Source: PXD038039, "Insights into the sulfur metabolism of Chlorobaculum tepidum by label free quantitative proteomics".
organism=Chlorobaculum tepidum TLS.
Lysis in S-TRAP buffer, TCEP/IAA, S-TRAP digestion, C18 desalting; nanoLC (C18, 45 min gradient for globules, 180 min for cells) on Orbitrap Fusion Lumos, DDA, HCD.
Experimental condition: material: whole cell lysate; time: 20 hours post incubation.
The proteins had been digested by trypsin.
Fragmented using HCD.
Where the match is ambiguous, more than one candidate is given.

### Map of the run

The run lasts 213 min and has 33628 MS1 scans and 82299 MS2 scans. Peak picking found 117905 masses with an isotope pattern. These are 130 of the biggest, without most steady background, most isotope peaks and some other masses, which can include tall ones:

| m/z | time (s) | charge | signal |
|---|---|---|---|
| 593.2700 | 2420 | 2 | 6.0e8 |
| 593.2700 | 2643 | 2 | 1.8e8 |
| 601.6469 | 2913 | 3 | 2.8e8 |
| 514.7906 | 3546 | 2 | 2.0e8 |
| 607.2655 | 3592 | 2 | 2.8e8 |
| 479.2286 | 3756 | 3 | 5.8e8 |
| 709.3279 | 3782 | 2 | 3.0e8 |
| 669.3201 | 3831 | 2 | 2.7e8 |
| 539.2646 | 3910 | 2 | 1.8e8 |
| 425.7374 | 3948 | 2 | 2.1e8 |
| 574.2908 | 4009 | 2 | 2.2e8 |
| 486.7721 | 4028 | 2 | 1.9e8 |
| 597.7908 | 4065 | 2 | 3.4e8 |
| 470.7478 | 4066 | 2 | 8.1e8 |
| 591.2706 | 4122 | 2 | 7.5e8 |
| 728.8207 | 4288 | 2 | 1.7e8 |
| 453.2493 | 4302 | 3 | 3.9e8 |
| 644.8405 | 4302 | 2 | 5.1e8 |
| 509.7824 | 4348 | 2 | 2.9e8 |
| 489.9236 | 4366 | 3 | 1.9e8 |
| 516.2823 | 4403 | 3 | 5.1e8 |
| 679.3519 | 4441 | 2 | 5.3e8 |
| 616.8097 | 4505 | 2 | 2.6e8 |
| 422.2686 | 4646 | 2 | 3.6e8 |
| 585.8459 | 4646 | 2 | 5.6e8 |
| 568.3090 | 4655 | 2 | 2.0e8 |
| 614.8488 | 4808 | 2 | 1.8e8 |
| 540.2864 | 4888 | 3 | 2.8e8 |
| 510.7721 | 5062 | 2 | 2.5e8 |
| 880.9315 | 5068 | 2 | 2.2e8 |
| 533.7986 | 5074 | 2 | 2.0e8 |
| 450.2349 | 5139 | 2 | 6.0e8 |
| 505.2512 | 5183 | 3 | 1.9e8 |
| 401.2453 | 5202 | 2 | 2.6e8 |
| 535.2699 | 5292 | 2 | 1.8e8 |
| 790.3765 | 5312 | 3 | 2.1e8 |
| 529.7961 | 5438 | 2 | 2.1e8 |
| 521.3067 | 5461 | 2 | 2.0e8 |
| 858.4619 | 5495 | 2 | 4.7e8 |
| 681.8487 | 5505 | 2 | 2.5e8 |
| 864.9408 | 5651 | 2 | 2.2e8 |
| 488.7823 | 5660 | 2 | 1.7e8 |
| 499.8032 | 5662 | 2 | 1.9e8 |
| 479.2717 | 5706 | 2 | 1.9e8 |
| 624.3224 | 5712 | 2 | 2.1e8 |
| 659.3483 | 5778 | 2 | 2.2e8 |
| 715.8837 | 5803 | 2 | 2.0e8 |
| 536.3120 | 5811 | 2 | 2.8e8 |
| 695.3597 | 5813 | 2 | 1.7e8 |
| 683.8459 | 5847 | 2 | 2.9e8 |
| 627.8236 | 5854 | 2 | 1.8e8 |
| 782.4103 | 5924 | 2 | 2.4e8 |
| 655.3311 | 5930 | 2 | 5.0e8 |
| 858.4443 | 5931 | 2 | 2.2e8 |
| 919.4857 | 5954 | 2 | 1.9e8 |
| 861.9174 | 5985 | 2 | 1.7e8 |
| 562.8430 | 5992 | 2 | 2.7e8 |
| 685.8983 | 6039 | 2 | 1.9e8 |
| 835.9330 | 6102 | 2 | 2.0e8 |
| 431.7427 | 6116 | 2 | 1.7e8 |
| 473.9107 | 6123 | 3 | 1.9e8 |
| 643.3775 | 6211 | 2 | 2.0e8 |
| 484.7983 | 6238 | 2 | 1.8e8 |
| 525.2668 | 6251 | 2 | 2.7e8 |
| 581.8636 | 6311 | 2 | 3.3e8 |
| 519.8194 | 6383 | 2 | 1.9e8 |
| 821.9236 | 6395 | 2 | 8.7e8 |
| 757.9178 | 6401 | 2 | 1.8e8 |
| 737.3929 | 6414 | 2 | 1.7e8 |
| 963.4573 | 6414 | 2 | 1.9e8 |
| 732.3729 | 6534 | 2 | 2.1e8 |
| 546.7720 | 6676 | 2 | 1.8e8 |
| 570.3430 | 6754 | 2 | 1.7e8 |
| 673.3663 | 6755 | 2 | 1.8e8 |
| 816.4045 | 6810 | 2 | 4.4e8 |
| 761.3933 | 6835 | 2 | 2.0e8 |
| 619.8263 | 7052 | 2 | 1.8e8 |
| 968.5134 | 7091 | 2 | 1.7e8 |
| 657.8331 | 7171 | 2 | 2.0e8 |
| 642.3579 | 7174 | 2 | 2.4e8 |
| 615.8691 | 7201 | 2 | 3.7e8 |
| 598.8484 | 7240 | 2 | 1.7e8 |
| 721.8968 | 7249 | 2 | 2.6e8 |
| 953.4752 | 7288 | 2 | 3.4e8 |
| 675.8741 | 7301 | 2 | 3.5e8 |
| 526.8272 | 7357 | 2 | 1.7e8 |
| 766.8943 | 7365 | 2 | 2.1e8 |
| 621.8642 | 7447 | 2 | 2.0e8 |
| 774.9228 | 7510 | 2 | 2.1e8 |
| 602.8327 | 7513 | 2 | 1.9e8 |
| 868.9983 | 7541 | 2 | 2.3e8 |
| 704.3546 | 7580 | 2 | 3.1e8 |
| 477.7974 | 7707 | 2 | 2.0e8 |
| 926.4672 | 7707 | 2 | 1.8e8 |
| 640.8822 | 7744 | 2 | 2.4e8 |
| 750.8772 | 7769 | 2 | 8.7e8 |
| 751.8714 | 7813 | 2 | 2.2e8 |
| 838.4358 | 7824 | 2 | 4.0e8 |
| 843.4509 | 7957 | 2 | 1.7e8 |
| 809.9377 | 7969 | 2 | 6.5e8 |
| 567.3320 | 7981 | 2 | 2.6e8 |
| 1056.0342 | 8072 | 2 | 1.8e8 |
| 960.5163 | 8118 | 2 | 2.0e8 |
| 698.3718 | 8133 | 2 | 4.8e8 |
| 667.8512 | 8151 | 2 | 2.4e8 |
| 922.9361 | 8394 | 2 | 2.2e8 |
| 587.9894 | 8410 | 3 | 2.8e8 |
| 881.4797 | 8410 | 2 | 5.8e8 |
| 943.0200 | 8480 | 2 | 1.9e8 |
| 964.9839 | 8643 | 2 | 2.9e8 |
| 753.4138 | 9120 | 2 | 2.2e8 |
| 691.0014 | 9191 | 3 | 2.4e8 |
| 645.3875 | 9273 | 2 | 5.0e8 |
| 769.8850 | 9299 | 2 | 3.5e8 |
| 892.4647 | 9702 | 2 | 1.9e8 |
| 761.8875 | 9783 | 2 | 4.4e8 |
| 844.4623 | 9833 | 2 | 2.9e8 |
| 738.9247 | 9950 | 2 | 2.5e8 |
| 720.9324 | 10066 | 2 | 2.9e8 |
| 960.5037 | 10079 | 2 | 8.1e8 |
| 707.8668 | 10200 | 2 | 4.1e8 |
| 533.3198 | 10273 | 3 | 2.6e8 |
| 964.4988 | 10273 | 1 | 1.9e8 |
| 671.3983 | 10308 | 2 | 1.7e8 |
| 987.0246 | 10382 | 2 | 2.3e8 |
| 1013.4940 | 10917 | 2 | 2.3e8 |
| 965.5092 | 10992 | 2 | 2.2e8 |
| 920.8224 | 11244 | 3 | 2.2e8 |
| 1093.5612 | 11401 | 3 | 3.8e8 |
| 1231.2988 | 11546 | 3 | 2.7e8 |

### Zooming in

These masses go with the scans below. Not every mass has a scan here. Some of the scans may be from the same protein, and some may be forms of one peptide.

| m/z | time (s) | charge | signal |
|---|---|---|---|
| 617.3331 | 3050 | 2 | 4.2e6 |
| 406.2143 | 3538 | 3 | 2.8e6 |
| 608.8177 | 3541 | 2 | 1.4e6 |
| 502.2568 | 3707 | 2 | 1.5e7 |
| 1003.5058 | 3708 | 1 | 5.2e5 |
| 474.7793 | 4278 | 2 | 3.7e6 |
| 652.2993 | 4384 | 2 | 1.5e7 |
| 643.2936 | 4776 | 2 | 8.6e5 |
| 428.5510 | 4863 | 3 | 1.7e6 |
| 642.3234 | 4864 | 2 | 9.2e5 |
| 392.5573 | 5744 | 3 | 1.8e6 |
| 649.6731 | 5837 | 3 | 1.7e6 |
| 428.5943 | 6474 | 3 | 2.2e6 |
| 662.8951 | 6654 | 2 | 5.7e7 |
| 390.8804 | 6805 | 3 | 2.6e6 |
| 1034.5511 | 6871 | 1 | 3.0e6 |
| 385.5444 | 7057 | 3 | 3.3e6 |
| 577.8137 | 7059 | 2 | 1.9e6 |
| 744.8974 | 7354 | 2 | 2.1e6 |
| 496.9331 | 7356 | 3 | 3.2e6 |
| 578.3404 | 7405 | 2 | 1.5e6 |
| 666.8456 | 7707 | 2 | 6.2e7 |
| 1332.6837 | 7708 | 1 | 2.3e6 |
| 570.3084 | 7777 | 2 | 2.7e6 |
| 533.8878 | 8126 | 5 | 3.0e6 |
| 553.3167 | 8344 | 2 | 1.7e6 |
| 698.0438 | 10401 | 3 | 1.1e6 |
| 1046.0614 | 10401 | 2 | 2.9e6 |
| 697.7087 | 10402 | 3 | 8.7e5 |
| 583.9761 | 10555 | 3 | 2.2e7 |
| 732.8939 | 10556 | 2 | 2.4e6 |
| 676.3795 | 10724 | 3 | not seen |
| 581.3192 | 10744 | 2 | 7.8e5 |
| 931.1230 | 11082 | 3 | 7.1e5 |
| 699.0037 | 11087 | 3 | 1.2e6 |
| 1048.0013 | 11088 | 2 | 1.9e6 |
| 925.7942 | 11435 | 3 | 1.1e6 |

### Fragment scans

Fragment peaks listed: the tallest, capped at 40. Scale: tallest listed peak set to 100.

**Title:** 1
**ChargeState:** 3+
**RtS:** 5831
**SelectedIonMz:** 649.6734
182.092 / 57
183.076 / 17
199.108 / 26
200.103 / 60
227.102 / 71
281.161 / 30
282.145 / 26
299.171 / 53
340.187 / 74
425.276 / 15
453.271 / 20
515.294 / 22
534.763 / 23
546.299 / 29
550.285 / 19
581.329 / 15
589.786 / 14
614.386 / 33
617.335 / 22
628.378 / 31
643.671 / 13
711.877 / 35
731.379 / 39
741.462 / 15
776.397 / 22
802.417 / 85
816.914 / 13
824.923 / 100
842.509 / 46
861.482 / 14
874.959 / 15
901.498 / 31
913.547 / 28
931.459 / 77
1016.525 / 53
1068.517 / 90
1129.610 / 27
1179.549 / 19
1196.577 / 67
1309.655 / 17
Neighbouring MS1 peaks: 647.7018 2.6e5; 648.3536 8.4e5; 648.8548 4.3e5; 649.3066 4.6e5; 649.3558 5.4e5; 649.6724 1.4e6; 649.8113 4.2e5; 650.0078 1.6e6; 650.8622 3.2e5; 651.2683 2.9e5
Fragment assignments:
- 824.923: y15²⁺
- 1068.517: y10
- 802.417: y8
- 931.459: y9
- 340.187: internal PEL
- 227.102: internal PE
- 1196.577: y11
- 200.103: b2
- 182.092: b2-H2O
- 299.171: b3
- 731.379: y7
- 711.877: y13²⁺
- 281.161: b3-H2O
- 546.299: y5
- 282.145: b3-NH3
- 199.108: internal PE-CO
- 534.763: y10²⁺
- 776.397: y14²⁺
- 617.335: y6
- 453.271: internal PELI
- 1179.549: y11-NH3
- 550.285: y15³⁺
- 183.076: b2-NH3
- 1309.655: y12
- 581.329: internal PELIQ
- 861.482: b8-H2O
- 589.786: y11-H2O²⁺
- 643.671: precursor-H2O³⁺
Candidate: QAVPELIQHEANAGNISR, 99%
Probably co-isolated: LGSQATIISGVPR, 2+, precursor 649.87. Ions: y5 515.294, y6 628.378, y7 741.462, y8 842.509, y9 913.547

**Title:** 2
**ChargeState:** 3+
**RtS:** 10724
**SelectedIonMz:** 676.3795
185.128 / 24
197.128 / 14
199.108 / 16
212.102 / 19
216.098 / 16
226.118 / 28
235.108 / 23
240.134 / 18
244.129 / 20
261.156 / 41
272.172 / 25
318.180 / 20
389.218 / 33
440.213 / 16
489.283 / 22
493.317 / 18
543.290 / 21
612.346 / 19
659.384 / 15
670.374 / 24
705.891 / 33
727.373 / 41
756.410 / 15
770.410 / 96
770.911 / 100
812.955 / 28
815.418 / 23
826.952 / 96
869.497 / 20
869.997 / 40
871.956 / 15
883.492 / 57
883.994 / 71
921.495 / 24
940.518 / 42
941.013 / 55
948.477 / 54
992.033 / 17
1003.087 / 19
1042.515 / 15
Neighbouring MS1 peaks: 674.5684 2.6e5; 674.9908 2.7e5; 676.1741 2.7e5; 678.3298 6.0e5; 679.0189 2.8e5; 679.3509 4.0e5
Fragment assignments:
- 770.911: b14²⁺+i
- 826.952: b15²⁺
- 770.410: b14²⁺
- 883.994: b16²⁺+i
- 883.492: b16²⁺
- 941.013: b17²⁺+i
- 940.518: b17²⁺
- 261.156: y2
- 727.373: b7
- 705.891: b13²⁺
- 670.374: precursor-NH3³⁺
- 244.129: y2-NH3
- 612.346: b6
- 1042.515: b10
Candidate: GREIVGDSIDRVLELLNK as its M+1 isotope, 90%

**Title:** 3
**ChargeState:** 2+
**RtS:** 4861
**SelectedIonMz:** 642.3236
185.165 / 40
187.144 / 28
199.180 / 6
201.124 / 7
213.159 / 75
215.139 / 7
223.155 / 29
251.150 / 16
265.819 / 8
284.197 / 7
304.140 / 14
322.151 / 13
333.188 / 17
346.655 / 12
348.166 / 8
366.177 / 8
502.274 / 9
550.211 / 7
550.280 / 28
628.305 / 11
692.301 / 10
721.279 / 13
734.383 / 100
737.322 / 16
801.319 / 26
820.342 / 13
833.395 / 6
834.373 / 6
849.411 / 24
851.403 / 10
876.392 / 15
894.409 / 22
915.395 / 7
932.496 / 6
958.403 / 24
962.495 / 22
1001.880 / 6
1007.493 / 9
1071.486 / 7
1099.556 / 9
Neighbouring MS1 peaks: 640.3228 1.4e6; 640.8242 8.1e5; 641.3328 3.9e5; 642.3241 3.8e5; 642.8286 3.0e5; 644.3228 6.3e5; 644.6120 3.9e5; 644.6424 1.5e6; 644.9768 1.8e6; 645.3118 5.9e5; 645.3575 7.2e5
Fragment assignments:
- 734.383: y6
- 550.280: y9²⁺
- 849.411: y7
- 962.495: y8
- 304.140: b3-H2O
- 322.151: b3
- 1099.556: y9
- 366.177: internal HID
Candidate: SPHIDPALYDR, 90%

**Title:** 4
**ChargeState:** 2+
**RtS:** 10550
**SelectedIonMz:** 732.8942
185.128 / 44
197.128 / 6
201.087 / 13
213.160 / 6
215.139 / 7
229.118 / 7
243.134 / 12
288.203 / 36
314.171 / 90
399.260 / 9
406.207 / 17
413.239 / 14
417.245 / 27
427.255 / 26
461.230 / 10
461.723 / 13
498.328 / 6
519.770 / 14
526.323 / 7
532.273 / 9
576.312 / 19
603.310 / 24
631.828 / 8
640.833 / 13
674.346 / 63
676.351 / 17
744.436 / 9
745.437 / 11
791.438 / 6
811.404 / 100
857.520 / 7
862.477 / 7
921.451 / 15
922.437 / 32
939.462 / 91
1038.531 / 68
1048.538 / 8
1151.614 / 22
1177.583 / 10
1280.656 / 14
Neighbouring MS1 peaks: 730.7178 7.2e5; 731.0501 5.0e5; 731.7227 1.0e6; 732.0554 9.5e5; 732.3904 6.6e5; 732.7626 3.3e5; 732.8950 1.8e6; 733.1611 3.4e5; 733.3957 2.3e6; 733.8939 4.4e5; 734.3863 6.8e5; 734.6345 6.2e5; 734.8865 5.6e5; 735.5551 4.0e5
Fragment assignments:
- 811.404: y7
- 939.462: y8
- 314.171: b3
- 1038.531: y9
- 674.346: y6
- 185.128: b2
- 288.203: y2
- 922.437: y8-NH3
- 417.245: y3
- 427.255: b4
- 603.310: y5
- 1151.614: y10
- 576.312: y10²⁺
- 676.351: y12²⁺
- 406.207: y7²⁺
- 921.451: y8-H2O
- 1280.656: y11
- 413.239: internal AELV
- 519.770: y9²⁺
- 201.087: internal AE
- 640.833: y11²⁺
- 461.723: y8-NH3²⁺
- 243.134: internal EL
- 461.230: y8-H2O²⁺
- 1177.583: b11
- 532.273: y4
- 399.260: a4
- 631.828: y11-H2O²⁺
- 1048.538: b10
- 526.323: b5
- 215.139: internal EL-CO
- 862.477: b8
- 791.438: b7
- 498.328: a5
- 213.160: internal LV
Candidate: IAELVQHAADELR, 99%

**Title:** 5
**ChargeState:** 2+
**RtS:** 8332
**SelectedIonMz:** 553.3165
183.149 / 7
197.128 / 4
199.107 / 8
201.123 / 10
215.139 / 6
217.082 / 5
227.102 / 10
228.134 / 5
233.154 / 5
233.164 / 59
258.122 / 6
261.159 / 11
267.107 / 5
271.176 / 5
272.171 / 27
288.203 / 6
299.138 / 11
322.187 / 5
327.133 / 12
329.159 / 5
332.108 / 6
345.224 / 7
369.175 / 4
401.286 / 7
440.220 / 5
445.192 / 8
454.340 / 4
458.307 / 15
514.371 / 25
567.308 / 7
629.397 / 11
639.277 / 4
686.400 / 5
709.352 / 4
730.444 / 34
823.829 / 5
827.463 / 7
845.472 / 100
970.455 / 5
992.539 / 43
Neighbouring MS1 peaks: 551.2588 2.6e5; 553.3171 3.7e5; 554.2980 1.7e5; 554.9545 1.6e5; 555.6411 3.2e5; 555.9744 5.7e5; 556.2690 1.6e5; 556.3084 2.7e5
Fragment assignments:
- 845.472: y7
- 233.164: a2
- 992.539: y8
- 730.444: y6
- 514.371: y4
- 629.397: y5
- 261.159: b2
- 445.192: internal DTDL
- 401.286: y3
- 827.463: y7-H2O
- 288.203: y2
- 332.108: internal DTD
- 217.082: internal DT
- 271.176: y2-NH3
Candidate: LFDTDLIIR, 99%
Probably co-isolated: IESLHEFNPMLGLR, 3+, precursor 552.62. Ions: y3 345.224, y4 458.307, y6 686.400, b6 709.352, b8 970.455

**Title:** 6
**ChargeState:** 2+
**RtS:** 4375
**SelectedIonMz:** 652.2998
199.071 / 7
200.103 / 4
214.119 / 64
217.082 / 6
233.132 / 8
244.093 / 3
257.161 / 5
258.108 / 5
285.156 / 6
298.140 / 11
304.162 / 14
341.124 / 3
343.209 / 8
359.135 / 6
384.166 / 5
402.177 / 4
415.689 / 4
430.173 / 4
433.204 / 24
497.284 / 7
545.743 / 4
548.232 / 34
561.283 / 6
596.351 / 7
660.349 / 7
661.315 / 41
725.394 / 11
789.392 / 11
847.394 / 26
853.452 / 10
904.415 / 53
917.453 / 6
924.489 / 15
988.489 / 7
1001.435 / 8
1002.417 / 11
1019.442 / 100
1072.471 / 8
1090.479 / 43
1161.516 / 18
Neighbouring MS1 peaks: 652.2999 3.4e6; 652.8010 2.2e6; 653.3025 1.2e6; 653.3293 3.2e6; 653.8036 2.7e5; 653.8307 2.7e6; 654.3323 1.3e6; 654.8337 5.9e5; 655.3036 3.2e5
Fragment assignments:
- 1019.442: y8
- 214.119: b3
- 904.415: y7
- 1090.479: y9
- 661.315: y5
- 548.232: y4
- 847.394: y6
- 433.204: y3
- 1161.516: y10
- 304.162: y2
- 1002.417: y8-NH3
- 1001.435: y8-H2O
- 1072.471: y9-H2O
- 359.135: internal N[Deamidated]GW
- 285.156: b4
- 257.161: a4
- 258.108: internal AAN[Deamidated]
- 415.689: y6-NH3²⁺
- 545.743: y9²⁺
- 430.173: internal AN[Deamidated]GW
- 244.093: internal AN[Deamidated]G
Candidate: AAAAN[Deamidated]GWIDEER, 99%

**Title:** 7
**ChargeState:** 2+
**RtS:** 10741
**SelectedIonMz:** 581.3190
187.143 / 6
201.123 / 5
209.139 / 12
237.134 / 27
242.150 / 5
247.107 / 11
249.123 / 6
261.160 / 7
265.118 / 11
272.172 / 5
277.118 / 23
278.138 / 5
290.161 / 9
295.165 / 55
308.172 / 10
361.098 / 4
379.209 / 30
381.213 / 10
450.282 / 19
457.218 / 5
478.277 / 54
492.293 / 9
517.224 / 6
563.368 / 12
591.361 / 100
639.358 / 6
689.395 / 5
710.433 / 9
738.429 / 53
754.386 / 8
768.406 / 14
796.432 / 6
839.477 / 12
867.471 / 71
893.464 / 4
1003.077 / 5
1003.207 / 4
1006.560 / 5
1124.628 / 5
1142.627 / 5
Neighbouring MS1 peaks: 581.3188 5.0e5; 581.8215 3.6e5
Fragment assignments:
- 591.361: b6
- 867.471: b8
- 295.165: y2
- 478.277: b5
- 738.429: b7
- 379.209: b4
- 237.134: b2
- 277.118: internal FE
- 450.282: a5
- 563.368: a6
- 209.139: a2
- 839.477: a8
- 308.172: b3
- 710.433: a7
- 290.161: b3-H2O
- 261.160: internal LF
- 249.123: internal FE-CO
- 242.150: internal VAA
- 1006.560: y9-H2O
Candidate: HVAAVLFEYL, 99%

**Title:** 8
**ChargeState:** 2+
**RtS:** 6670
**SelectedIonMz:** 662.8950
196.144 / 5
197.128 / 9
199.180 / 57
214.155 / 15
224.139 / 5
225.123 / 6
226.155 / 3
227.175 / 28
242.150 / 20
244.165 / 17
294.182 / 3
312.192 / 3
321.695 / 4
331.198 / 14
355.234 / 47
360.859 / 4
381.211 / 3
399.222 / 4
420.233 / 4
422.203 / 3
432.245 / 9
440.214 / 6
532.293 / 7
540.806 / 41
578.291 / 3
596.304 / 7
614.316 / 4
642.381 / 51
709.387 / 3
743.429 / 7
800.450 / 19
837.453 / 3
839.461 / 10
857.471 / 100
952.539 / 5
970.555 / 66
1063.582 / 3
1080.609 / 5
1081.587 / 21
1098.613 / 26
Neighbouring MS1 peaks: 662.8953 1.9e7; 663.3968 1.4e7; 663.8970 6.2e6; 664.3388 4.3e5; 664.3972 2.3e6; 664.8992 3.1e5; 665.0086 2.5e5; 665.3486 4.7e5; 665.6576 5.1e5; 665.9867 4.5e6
Fragment assignments:
- 857.471: y9
- 970.555: y10
- 199.180: a2
- 642.381: y6
- 355.234: b3
- 540.806: y11-H2O²⁺
- 227.175: b2
- 1098.613: y11
- 1081.587: y11-NH3
- 242.150: internal IQ
- 800.450: y8
- 244.165: y2
- 214.155: internal IQ-CO
- 331.198: y3
- 839.461: y9-H2O
- 432.245: y4
- 743.429: y7
- 1080.609: y11-H2O
- 952.539: y10-H2O
- 420.233: y9-H2O²⁺
- 321.695: y6²⁺
- 399.222: internal PLTS
- 312.192: internal TPL
- 226.155: y2-H2O
- 294.182: internal TPL-H2O
Candidate: IIQLGGTPLTSPK, 99%

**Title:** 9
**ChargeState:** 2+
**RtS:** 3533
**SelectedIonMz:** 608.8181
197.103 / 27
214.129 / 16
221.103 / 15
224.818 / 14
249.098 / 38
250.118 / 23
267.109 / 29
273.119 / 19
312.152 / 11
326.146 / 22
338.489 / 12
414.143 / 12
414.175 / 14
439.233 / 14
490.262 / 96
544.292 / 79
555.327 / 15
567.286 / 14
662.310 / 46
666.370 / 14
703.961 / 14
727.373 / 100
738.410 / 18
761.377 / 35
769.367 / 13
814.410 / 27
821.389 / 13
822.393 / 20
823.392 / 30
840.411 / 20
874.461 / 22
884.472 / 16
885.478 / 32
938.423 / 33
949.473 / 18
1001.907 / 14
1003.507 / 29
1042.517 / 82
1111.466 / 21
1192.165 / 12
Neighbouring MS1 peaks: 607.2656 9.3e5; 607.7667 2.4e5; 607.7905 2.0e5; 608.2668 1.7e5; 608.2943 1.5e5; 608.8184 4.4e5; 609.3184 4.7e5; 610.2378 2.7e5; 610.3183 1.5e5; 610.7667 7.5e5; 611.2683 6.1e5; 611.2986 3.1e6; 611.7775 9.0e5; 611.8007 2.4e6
Fragment assignments:
- 727.373: b7
- 490.262: y4
- 1042.517: b10
- 662.310: y6
- 761.377: y7
- 1003.507: y9
- 197.103: b2-NH3
- 814.410: b8
- 874.461: y8
- 326.146: b3-NH3
- 273.119: y2-NH3
- 214.129: b2
- 555.327: b5
- 439.233: b4-NH3
Candidate: GREIVGDSIDR, 99%

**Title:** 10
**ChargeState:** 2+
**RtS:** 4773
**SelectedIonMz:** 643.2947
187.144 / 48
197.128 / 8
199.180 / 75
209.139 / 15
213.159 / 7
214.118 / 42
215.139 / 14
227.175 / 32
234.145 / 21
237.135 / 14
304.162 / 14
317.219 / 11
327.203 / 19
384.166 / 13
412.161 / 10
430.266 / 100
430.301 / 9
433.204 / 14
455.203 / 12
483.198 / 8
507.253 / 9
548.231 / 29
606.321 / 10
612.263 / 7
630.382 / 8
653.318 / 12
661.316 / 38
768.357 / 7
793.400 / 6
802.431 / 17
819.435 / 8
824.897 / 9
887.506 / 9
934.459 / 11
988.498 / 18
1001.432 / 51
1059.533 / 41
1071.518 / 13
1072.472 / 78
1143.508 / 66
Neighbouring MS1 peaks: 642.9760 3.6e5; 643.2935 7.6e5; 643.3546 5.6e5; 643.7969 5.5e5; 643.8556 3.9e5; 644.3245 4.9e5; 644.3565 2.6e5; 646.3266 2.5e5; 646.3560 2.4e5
Compared with scan 6, this peptide measures about 18.01 Da lighter. Shared peaks include scan 6's b3, y2, y3, y4 and y5. Shifted by that mass: scan 6's y8 to 1001.432, y9 to 1072.472, y10 to 1143.508.
Fragment assignments:
- 1072.472: y9
- 1143.508: y10
- 1001.432: y8
- 214.118: b3
- 661.316: y5
- 548.231: y4
- 433.204: y3
- 304.162: y2
- 412.161: internal AN[Ammonia-loss]GW
Candidate: AAAAN[Ammonia-loss]GWIDEER, 70%

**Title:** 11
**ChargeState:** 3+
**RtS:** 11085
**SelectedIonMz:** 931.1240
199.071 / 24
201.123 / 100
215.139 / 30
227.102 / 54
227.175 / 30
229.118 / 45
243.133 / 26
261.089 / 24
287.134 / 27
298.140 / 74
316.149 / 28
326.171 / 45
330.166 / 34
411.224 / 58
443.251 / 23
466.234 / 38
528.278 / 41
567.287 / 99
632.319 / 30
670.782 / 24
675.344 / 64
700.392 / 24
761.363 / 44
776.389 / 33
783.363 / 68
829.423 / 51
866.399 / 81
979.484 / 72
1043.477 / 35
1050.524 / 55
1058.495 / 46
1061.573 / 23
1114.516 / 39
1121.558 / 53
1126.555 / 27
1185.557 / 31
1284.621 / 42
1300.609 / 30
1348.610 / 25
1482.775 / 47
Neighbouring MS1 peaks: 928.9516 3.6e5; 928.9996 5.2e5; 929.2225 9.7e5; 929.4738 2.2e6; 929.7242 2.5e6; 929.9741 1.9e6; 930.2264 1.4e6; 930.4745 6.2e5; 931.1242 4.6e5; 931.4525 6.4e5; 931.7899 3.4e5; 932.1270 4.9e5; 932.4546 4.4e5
Fragment assignments:
- 567.287: y5
- 866.399: y8-CH4SO
- 979.484: y9-CH4SO
- 783.363: y7
- 675.344: b6
- 1050.524: y10-CH4SO
- 1121.558: y11-CH4SO
- 326.171: internal PEV
- 1284.621: y12-CH4SO
- 528.278: b5
- 1114.516: y10
- 466.234: y4
- 1043.477: y9
- 776.389: b7
- 1185.557: y11
- 287.134: b3
- 1348.610: y12
Candidate: TGQQLFTPEVASALYAAIM[Oxidation]TDTGSFR, 90%

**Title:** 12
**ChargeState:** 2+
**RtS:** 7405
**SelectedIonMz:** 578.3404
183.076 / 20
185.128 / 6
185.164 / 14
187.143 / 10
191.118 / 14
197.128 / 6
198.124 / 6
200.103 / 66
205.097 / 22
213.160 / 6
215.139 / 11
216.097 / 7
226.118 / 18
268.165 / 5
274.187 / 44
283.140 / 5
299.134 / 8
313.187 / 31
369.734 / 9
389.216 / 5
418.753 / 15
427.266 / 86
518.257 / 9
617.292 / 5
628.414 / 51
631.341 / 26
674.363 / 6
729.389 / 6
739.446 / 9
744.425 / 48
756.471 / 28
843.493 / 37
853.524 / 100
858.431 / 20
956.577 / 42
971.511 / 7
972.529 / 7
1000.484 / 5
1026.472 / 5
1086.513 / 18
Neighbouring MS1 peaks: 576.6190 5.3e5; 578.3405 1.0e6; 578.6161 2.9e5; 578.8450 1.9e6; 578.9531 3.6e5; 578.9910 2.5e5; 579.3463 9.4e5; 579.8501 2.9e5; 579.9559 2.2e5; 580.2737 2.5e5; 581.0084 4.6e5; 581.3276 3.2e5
Fragment assignments:
- 200.103: b2
- 744.425: y6
- 274.187: y2
- 956.577: y8
- 843.493: y7
- 313.187: b3
- 631.341: y5
- 183.076: b2-NH3
- 518.257: y4
- 389.216: y3
Candidate: AQLVILEDVR, 99%

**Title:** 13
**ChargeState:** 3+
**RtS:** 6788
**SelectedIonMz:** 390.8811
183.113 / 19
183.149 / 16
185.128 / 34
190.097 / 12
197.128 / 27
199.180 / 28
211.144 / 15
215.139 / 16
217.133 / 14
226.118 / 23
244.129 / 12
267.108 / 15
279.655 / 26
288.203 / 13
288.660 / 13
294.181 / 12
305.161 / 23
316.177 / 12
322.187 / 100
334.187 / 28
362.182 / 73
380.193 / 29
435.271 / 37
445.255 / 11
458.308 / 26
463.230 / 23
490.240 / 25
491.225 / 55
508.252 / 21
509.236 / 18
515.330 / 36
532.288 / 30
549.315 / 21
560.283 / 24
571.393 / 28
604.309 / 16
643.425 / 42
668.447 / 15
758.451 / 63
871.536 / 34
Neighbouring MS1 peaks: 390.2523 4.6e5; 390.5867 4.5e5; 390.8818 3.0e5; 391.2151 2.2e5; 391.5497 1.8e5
Fragment assignments:
- 322.187: y2
- 362.182: b3-H2O
- 491.225: b4-H2O
- 435.271: y3
- 532.288: y4-NH3
- 380.193: b3
- 305.161: y2-NH3
- 549.315: y4
- 509.236: b4
- 604.309: b5-H2O
- 215.139: a2
- 267.108: internal HE
Candidate: ELHEINLFR, 99%
Probably co-isolated: IAIIDKNILR, 3+, precursor 390.25. Ions: b2 185.128, y2 288.203, y4 515.330, y5 643.425, y6 758.451, y7 871.536

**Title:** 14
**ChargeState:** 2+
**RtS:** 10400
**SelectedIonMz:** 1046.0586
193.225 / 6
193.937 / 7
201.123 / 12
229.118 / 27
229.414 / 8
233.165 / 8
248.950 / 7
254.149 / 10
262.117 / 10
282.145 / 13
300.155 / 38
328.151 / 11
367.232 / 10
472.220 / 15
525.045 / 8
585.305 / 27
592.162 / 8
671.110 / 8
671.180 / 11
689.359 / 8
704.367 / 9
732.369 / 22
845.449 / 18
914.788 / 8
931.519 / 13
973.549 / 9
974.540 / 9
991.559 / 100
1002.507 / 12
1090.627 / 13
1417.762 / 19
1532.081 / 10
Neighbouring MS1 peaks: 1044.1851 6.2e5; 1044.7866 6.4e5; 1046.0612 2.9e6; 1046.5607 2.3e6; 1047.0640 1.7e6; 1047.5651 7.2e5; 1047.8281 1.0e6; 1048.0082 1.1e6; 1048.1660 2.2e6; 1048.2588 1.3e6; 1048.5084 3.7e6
Fragment assignments:
- 991.559: y8
- 300.155: b3
- 585.305: internal PPNYL
- 229.118: b2
- 732.369: internal PPNYLF
- 1417.762: y12
- 472.220: internal PPNY
- 282.145: b3-H2O
- 1090.627: y9
- 201.123: a2
- 328.151: internal PTE
- 262.117: internal FN
- 974.540: y8-NH3
Candidate: EVAIFNPTEVPPNYLFLK, 90%

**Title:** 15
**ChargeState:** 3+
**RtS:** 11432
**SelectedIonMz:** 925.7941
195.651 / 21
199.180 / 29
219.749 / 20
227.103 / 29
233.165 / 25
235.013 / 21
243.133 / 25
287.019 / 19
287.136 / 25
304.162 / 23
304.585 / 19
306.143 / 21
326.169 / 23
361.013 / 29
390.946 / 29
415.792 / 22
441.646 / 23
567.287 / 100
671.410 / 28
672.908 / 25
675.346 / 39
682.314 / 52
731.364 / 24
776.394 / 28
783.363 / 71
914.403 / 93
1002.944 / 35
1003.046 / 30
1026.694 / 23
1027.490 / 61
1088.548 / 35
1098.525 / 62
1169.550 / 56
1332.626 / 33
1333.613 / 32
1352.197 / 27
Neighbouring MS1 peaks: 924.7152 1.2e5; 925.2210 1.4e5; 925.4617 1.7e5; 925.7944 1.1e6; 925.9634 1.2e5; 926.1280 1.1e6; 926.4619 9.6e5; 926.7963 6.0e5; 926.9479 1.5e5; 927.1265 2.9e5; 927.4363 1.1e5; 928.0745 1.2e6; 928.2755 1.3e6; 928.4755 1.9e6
Relative to scan 11, this peptide measures about 15.99 Da lighter. Recurring here: that scan's b3, b6, b7, y5 and y7. Shifted by that mass: that scan's y9 to 1027.490, y10 to 1098.525, y12 to 1332.626.
Fragment assignments:
- 567.287: y5
- 914.403: y8
- 783.363: y7
- 1098.525: y10
- 1027.490: y9
- 682.314: y6
- 675.346: b6
- 1332.626: y12
- 227.103: internal PE
- 776.394: b7
- 287.136: b3
- 326.169: internal PEV
- 306.143: internal YAA
Candidate: TGQQLFTPEVASALYAAIMTDTGSFR, 90%

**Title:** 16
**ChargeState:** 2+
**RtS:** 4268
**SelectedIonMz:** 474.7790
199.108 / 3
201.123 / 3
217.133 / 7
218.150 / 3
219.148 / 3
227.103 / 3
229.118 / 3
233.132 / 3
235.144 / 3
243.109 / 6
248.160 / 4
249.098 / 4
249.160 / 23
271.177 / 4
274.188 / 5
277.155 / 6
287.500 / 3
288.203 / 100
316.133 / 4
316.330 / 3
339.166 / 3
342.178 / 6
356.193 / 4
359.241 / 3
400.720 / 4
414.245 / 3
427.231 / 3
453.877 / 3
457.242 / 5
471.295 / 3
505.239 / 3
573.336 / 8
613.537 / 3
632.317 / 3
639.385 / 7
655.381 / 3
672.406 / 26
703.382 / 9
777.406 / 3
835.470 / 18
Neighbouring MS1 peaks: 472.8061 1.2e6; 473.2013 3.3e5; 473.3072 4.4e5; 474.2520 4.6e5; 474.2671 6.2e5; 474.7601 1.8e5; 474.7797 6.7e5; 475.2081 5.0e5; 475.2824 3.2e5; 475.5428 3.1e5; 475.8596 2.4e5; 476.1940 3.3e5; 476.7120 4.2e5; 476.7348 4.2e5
Fragment assignments:
- 672.406: y6
- 249.160: a2
- 835.470: y7
- 573.336: y5
- 277.155: b2
- 342.178: internal VNQ
- 356.193: internal NQL
- 218.150: y2
- 201.123: y2-NH3
- 505.239: internal YVNQ
- 655.381: y6-NH3
- 427.231: internal NQLA
Candidate: IYVNQLAK, 99%

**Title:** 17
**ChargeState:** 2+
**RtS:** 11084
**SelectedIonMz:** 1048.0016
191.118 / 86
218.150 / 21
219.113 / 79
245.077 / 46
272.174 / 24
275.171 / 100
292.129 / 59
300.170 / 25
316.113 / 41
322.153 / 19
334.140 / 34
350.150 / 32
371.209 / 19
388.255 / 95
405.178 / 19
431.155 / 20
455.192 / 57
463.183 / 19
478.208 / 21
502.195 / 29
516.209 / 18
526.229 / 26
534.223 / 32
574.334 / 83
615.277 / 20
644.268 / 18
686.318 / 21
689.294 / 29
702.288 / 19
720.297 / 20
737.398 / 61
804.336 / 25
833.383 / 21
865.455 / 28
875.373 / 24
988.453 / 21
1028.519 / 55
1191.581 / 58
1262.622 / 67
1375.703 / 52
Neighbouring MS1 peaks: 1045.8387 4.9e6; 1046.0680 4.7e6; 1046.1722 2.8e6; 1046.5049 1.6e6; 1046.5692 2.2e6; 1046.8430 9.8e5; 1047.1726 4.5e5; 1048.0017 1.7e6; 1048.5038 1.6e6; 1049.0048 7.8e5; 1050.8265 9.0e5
Fragment assignments:
- 275.171: y3
- 388.255: y4
- 191.118: a2
- 574.334: y5
- 219.113: b2
- 1262.622: y10
- 737.398: y6
- 292.129: internal YQ
- 1191.581: y9
- 455.192: internal YYQ
- 1028.519: y8
- 1375.703: y11
- 245.077: internal DE
- 316.113: internal ADE
- 334.140: internal FAD
- 534.223: b5
- 350.150: internal YW
- 502.195: internal ADEW
- 865.455: y7
- 526.229: internal AYYQ
- 300.170: internal WL
- 272.174: internal WL-CO
- 218.150: y2
- 833.383: b7
- 478.208: internal QYW
- 720.297: b6
- 431.155: internal DEW
- 322.153: internal YW-CO
- 371.209: internal WLA
- 463.183: internal FADE
- 702.288: b6-H2O
- 405.178: b4
- 516.209: b5-H2O
Candidate: AFADEWLAYYQYWIGAK, 99%

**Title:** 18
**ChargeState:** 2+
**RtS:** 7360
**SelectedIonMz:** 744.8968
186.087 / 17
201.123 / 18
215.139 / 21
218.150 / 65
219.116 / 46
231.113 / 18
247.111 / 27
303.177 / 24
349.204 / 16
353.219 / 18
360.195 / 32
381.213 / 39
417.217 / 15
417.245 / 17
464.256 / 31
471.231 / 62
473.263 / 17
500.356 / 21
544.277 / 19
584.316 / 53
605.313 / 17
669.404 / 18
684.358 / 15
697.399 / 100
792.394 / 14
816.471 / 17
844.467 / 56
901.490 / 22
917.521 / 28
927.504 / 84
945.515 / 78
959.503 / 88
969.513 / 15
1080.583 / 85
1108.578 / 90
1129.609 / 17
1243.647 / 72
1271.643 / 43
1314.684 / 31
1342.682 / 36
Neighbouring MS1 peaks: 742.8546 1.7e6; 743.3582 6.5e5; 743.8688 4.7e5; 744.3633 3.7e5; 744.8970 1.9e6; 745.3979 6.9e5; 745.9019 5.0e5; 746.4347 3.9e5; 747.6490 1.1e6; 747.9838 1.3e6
Fragment assignments:
- 697.399: b7
- 1108.578: b10
- 1080.583: a10
- 927.504: b9-H2O
- 945.515: b9
- 1243.647: y11-H2O
- 218.150: y2
- 471.231: b5
- 844.467: b8
- 584.316: b6
- 1271.643: b11
- 381.213: y3
- 1342.682: b12
- 464.256: b9-H2O²⁺
- 1314.684: y12-H2O
- 917.521: a9
- 544.277: y4
- 201.123: y2-NH3
- 669.404: a7
- 473.263: b9²⁺
- 816.471: a8
- 349.204: b7²⁺
- 792.394: y6
Candidate: RAGADIIFTYYAK, 99%
Probably co-isolated: M[Oxidation]VIGIPSGITEVEK, 2+, precursor 744.90. Ions: b2 247.111, b3 360.195, b4 417.217, y5 605.313, y9 959.503, y11 1129.609

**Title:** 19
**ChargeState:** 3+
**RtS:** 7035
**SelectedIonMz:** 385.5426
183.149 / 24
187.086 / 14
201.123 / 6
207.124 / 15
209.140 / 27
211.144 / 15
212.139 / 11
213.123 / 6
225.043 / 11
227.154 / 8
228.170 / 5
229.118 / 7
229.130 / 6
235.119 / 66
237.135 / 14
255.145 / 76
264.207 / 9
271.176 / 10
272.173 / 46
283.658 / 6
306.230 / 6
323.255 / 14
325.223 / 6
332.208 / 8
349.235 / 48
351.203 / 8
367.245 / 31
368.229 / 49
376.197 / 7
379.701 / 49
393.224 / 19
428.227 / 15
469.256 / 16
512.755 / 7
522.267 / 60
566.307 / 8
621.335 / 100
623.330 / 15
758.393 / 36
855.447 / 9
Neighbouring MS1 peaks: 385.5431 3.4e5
Fragment assignments:
- 621.335: y5
- 522.267: y4
- 379.701: y6²⁺
- 272.173: a2
- 758.393: y6
- 393.224: y3
- 428.227: y7²⁺
- 855.447: y7
- 512.755: y8-NH3²⁺
- 376.197: y3-NH3
- 229.130: y2-NH3
Candidate: LWPHVEFAR, 99%

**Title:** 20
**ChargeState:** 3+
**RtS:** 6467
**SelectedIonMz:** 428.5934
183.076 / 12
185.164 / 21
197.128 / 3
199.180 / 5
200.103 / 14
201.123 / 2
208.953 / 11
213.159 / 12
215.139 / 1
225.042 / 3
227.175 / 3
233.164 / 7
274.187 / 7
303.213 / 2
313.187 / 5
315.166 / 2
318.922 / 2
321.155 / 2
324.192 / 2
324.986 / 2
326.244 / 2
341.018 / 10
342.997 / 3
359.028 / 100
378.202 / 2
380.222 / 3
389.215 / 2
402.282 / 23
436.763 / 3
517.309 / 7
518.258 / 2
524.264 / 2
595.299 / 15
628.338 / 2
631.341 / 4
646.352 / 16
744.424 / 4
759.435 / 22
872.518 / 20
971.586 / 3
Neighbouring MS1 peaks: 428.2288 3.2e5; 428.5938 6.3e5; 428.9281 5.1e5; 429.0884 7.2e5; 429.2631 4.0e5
Relative to scan 12, this peptide measures about 128.09 Da heavier. Recurring here: scan 12's b2 and b3. Moved by the same mass: that scan's y2 to 402.282 (y3 here), y3 to 517.309 (y4 here), y4 to 646.352 (y5 here), y5 to 759.435 (y6 here), y6 to 872.518 (y7 here).
Fragment assignments:
- 402.282: y3
- 759.435: y6
- 872.518: y7
- 646.352: y5
- 200.103: b2
- 183.076: b2-NH3
- 517.309: y4
- 313.187: b3
- 971.586: y8
- 436.763: y7²⁺
- 380.222: y6²⁺
- 326.244: internal LVI
- 628.338: y5-H2O
- 315.166: y5-NH3²⁺
- 303.213: y2
Candidate: AQLVILEDVRK, 99%

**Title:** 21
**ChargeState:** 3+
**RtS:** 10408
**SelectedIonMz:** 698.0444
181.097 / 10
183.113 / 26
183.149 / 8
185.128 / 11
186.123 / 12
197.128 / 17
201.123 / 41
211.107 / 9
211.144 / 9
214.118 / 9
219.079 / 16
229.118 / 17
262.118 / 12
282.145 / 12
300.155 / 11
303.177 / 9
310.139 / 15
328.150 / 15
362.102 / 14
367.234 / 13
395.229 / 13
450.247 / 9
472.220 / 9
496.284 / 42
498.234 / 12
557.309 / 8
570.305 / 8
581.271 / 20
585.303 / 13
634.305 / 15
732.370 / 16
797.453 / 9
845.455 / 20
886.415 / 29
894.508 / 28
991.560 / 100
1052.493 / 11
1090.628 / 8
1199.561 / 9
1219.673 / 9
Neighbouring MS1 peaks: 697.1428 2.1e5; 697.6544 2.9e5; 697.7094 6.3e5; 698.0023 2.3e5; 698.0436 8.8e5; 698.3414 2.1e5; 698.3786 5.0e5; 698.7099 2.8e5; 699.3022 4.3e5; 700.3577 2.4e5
Fragment assignments:
- 991.560: y8
- 496.284: y8²⁺
- 201.123: a2
- 894.508: y7
- 229.118: b2
- 197.128: internal VP
- 732.370: internal PPNYLF
- 310.139: internal PTE-H2O
- 328.150: internal PTE
- 395.229: b4-H2O
- 585.303: internal PPNYL
- 282.145: b3-H2O
- 262.118: internal FN
- 300.155: b3
- 185.128: internal AI
- 211.107: b2-H2O
- 472.220: internal PPNY
- 797.453: y6
- 1219.673: y10
- 1090.628: y9
Candidate: EVAIFNPTEVPPNYLFLK as its M+1 isotope, 90%

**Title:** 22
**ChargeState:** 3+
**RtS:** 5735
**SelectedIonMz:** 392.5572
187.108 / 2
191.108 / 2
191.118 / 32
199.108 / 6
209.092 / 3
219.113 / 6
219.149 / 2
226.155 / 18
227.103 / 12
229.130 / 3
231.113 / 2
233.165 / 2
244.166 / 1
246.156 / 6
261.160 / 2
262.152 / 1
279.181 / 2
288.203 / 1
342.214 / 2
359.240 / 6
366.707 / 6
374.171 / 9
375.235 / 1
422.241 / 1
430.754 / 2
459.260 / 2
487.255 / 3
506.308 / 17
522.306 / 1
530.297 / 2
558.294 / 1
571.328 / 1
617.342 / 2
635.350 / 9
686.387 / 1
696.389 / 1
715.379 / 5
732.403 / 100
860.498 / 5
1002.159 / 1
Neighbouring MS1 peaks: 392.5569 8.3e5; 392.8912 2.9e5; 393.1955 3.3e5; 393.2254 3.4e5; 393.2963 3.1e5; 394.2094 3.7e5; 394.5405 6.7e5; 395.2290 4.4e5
Fragment assignments:
- 732.403: y6
- 191.118: a2
- 226.155: internal PK
- 506.308: y4
- 227.103: internal PE
- 635.350: y5
- 374.171: internal PEF
- 359.240: y3
- 246.156: y2
- 219.113: b2
- 366.707: y6²⁺
- 199.108: internal PE-CO
- 860.498: y7
- 715.379: y6-NH3
- 229.130: y2-NH3
- 209.092: internal PE-H2O
- 487.255: internal PEFL
- 261.160: internal FL
- 430.754: y7²⁺
- 617.342: y5-H2O
- 342.214: y3-NH3
- 233.165: internal FL-CO
- 558.294: internal PEFLA
- 262.152: b5-H2O²⁺
- 422.241: y7-NH3²⁺
Candidate: FAPKPEFLAR, 99%

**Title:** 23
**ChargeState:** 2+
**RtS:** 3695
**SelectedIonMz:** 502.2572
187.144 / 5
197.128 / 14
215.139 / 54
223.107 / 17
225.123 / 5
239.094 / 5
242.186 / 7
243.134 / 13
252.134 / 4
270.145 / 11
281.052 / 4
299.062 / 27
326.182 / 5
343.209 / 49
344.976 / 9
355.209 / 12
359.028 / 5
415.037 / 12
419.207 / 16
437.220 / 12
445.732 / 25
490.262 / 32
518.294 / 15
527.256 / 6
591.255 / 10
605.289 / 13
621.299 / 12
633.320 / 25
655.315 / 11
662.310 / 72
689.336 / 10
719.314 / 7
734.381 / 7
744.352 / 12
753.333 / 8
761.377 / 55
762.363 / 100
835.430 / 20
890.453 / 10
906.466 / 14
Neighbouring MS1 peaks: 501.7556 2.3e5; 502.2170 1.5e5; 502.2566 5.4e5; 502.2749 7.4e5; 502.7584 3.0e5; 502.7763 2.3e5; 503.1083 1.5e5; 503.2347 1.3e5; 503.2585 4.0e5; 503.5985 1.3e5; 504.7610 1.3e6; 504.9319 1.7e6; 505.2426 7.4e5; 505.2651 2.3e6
Compared with scan 9, the neutral mass is about 213.12 Da lighter. The peaks in common include scan 9's y4, y6 and y7.
Fragment assignments:
- 662.310: y6
- 761.377: y7
- 215.139: a2
- 490.262: y4
- 243.134: b2
- 605.289: y5
- 744.352: y7-NH3
- 225.123: b2-H2O
Candidate: EIVGDSIDR, 99%

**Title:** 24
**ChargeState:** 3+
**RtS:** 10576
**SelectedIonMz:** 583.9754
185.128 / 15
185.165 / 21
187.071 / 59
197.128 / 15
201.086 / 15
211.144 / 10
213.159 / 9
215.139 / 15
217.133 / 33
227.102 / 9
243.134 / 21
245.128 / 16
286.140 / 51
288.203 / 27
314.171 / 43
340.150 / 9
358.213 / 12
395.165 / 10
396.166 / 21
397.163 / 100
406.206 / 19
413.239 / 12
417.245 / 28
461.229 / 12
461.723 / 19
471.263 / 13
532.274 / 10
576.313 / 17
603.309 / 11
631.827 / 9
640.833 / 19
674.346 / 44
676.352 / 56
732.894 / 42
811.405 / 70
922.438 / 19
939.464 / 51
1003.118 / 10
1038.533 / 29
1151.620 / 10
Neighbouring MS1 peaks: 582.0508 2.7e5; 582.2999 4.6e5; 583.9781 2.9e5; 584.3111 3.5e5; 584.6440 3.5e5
Compared with scan 4, this peptide measures about 285.13 Da heavier. The two peak together, so the shorter may have broken off the longer in the ion source. Recurring here: that scan's y7, y7²⁺, y8, y9, y10, y10²⁺, y11²⁺ and y12²⁺.
Fragment assignments:
- 811.405: y7
- 187.071: b2
- 676.352: y12²⁺
- 939.464: y8
- 286.140: b3
- 674.346: y6
- 314.171: internal IAE
- 732.894: y13²⁺
- 1038.533: y9
- 417.245: y3
- 288.203: y2
- 243.134: internal EL
- 185.165: internal VI-CO
- 406.206: y7²⁺
- 461.723: y8-NH3²⁺
- 922.438: y8-NH3
- 640.833: y11²⁺
- 576.313: y10²⁺
- 215.139: internal EL-CO
- 201.086: internal AE
- 185.128: internal IA
- 413.239: internal VIAE
- 461.229: y8-H2O²⁺
- 603.309: y5
- 395.165: internal HAAD
- 1151.620: y10
- 532.274: y4
- 213.159: internal VI
- 631.827: y11-H2O²⁺
Candidate: DAVIAELVQHAADELR, 99%

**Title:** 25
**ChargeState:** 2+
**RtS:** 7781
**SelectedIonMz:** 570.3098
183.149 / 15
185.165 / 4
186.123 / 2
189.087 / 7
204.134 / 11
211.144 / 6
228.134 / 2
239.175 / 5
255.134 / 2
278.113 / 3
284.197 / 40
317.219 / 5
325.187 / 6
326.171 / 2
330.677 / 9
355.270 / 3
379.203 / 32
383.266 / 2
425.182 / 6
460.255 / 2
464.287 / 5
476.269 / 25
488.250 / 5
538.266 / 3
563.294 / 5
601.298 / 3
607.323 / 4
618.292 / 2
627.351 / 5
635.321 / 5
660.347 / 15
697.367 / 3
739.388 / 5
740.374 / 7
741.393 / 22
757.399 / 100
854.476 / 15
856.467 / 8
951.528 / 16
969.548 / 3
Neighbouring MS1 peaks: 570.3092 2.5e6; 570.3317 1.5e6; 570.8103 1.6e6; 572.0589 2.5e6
Fragment assignments:
- 476.269: y8²⁺
- 741.393: y6
- 951.528: y8
- 854.476: y7
- 204.134: y2
- 189.087: b2
- 425.182: internal NYF
- 325.187: internal PLN
- 317.219: y3
- 464.287: y4
- 627.351: y5
- 635.321: internal PLNYF
- 488.250: internal PLNY
- 538.266: internal LNYF
- 186.123: y2-H2O
Candidate: TSPLNYFIGK, 99%

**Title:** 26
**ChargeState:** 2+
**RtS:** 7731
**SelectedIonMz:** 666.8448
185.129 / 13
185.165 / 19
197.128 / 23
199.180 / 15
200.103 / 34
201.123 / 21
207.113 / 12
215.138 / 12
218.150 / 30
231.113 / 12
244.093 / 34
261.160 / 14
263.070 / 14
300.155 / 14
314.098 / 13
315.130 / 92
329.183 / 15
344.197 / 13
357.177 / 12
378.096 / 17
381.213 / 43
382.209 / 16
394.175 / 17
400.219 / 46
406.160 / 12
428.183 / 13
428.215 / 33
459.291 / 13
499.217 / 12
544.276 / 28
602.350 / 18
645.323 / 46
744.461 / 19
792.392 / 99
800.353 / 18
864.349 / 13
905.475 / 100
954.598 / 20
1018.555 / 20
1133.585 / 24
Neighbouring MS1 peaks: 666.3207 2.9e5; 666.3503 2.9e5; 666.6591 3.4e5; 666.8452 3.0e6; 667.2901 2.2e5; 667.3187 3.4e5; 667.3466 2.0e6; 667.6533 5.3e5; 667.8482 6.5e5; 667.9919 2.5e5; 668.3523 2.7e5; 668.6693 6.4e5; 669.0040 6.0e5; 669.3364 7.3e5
Compared with scan 18, the neutral mass is about 156.10 Da lighter. Shared peaks include scan 18's y2, y3, y4 and y6. Moved by the same mass: that scan's b5 to 315.130 (b4 here), b6 to 428.215 (b5 here).
Fragment assignments:
- 905.475: y7
- 792.392: y6
- 315.130: b4
- 400.219: a5
- 645.323: y5
- 381.213: y3
- 244.093: internal GAD
- 200.103: b3
- 428.215: b5
- 218.150: y2
- 544.276: y4
- 1133.585: y9
- 201.123: y2-NH3
- 1018.555: y8
- 300.155: internal ADI
- 261.160: internal IF
- 428.183: internal TYY
- 357.177: internal GADI
- 499.217: internal TYYA
Candidate: AGADIIFTYYAK, 99%

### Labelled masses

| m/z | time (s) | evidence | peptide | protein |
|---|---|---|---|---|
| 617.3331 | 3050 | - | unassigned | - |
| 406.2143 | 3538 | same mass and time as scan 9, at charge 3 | GREIVGDSIDR | Ferritin/DPS domain-containing protein (Q8KCT3) |
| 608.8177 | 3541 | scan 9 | GREIVGDSIDR | Ferritin/DPS domain-containing protein (Q8KCT3) |
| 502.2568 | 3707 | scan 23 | EIVGDSIDR | Ferritin/DPS domain-containing protein (Q8KCT3) |
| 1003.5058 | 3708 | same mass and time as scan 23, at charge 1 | EIVGDSIDR | Ferritin/DPS domain-containing protein (Q8KCT3) |
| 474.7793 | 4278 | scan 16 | IYVNQLAK | DHH family protein (Q8KD73) |
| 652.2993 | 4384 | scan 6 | AAAAN[Deamidated]GWIDEER | hemB |
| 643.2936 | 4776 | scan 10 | AAAAN[Ammonia-loss]GWIDEER (uncertain) | hemB, if the peptide is right |
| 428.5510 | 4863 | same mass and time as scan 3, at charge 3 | SPHIDPALYDR | lpxB |
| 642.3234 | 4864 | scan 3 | SPHIDPALYDR | lpxB |
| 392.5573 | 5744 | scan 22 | FAPKPEFLAR | lpxB |
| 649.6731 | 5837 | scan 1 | QAVPELIQHEANAGNISR | lpxB |
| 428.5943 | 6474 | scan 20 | AQLVILEDVRK | DHH family protein (Q8KD73) |
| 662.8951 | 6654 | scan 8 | IIQLGGTPLTSPK | Ferritin/DPS domain-containing protein (Q8KCT3) |
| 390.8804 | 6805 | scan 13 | ELHEINLFR | DHH family protein (Q8KD73) |
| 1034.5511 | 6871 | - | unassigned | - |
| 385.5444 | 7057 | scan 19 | LWPHVEFAR | DHH family protein (Q8KD73) |
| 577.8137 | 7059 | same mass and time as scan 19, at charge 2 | LWPHVEFAR | DHH family protein (Q8KD73) |
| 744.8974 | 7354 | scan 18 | RAGADIIFTYYAK | hemB |
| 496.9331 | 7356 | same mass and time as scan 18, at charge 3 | RAGADIIFTYYAK | hemB |
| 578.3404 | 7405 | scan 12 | AQLVILEDVR | DHH family protein (Q8KD73) |
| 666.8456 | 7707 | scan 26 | AGADIIFTYYAK | hemB |
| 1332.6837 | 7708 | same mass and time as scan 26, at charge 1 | AGADIIFTYYAK | hemB |
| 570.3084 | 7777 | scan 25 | TSPLNYFIGK | lpxB |
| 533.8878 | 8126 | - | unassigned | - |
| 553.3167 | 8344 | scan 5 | LFDTDLIIR | DHH family protein (Q8KD73) |
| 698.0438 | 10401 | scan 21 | EVAIFNPTEVPPNYLFLK as its M+1 isotope | DHH family protein (Q8KD73) |
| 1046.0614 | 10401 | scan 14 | EVAIFNPTEVPPNYLFLK | DHH family protein (Q8KD73) |
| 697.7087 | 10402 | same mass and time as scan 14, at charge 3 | EVAIFNPTEVPPNYLFLK | DHH family protein (Q8KD73) |
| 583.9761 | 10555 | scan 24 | DAVIAELVQHAADELR | Ferritin/DPS domain-containing protein (Q8KCT3) |
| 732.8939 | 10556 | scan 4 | IAELVQHAADELR | Ferritin/DPS domain-containing protein (Q8KCT3) |
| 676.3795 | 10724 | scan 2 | GREIVGDSIDRVLELLNK as its M+1 isotope | Ferritin/DPS domain-containing protein (Q8KCT3) |
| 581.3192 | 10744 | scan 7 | HVAAVLFEYL | lpxB |
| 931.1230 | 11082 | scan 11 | TGQQLFTPEVASALYAAIM[Oxidation]TDTGSFR | DHH family protein (Q8KD73) |
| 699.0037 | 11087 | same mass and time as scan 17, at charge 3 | AFADEWLAYYQYWIGAK | Ferritin/DPS domain-containing protein (Q8KCT3) |
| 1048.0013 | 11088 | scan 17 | AFADEWLAYYQYWIGAK | Ferritin/DPS domain-containing protein (Q8KCT3) |
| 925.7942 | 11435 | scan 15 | TGQQLFTPEVASALYAAIMTDTGSFR | DHH family protein (Q8KD73) |

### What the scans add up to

- Scans 1, 3, 7, 22 and 25: 5 peptides of Lipid-A-disaccharide synthase (lpxB, Q8KFP2). These scans cover residues 175-184, 232-242, 290-299, 322-339 and 373-382 of its 382 residues.
- Scans 2, 4, 8, 9, 17, 23 and 24: 7 peptides of Ferritin/DPS domain-containing protein (CT1328, Q8KCT3). These scans cover residues 5-39, 47-62 and 71-83 of its 164 residues.
- Scans 5, 11, 12, 13, 14, 15, 16, 19, 20 and 21: 8 peptides of DHH family protein (CT1181, Q8KD73). These scans cover residues 57-83, 113-121, 168-193, 266-274, 306-313 and 335-345 of its 353 residues.
- Scans 6, 18 and 26: 3 peptides of Delta-aminolevulinic acid dehydratase (hemB, Q8KCJ0). These scans cover residues 287-298 and 309-321 of its 328 residues. Scan 10 may belong here too.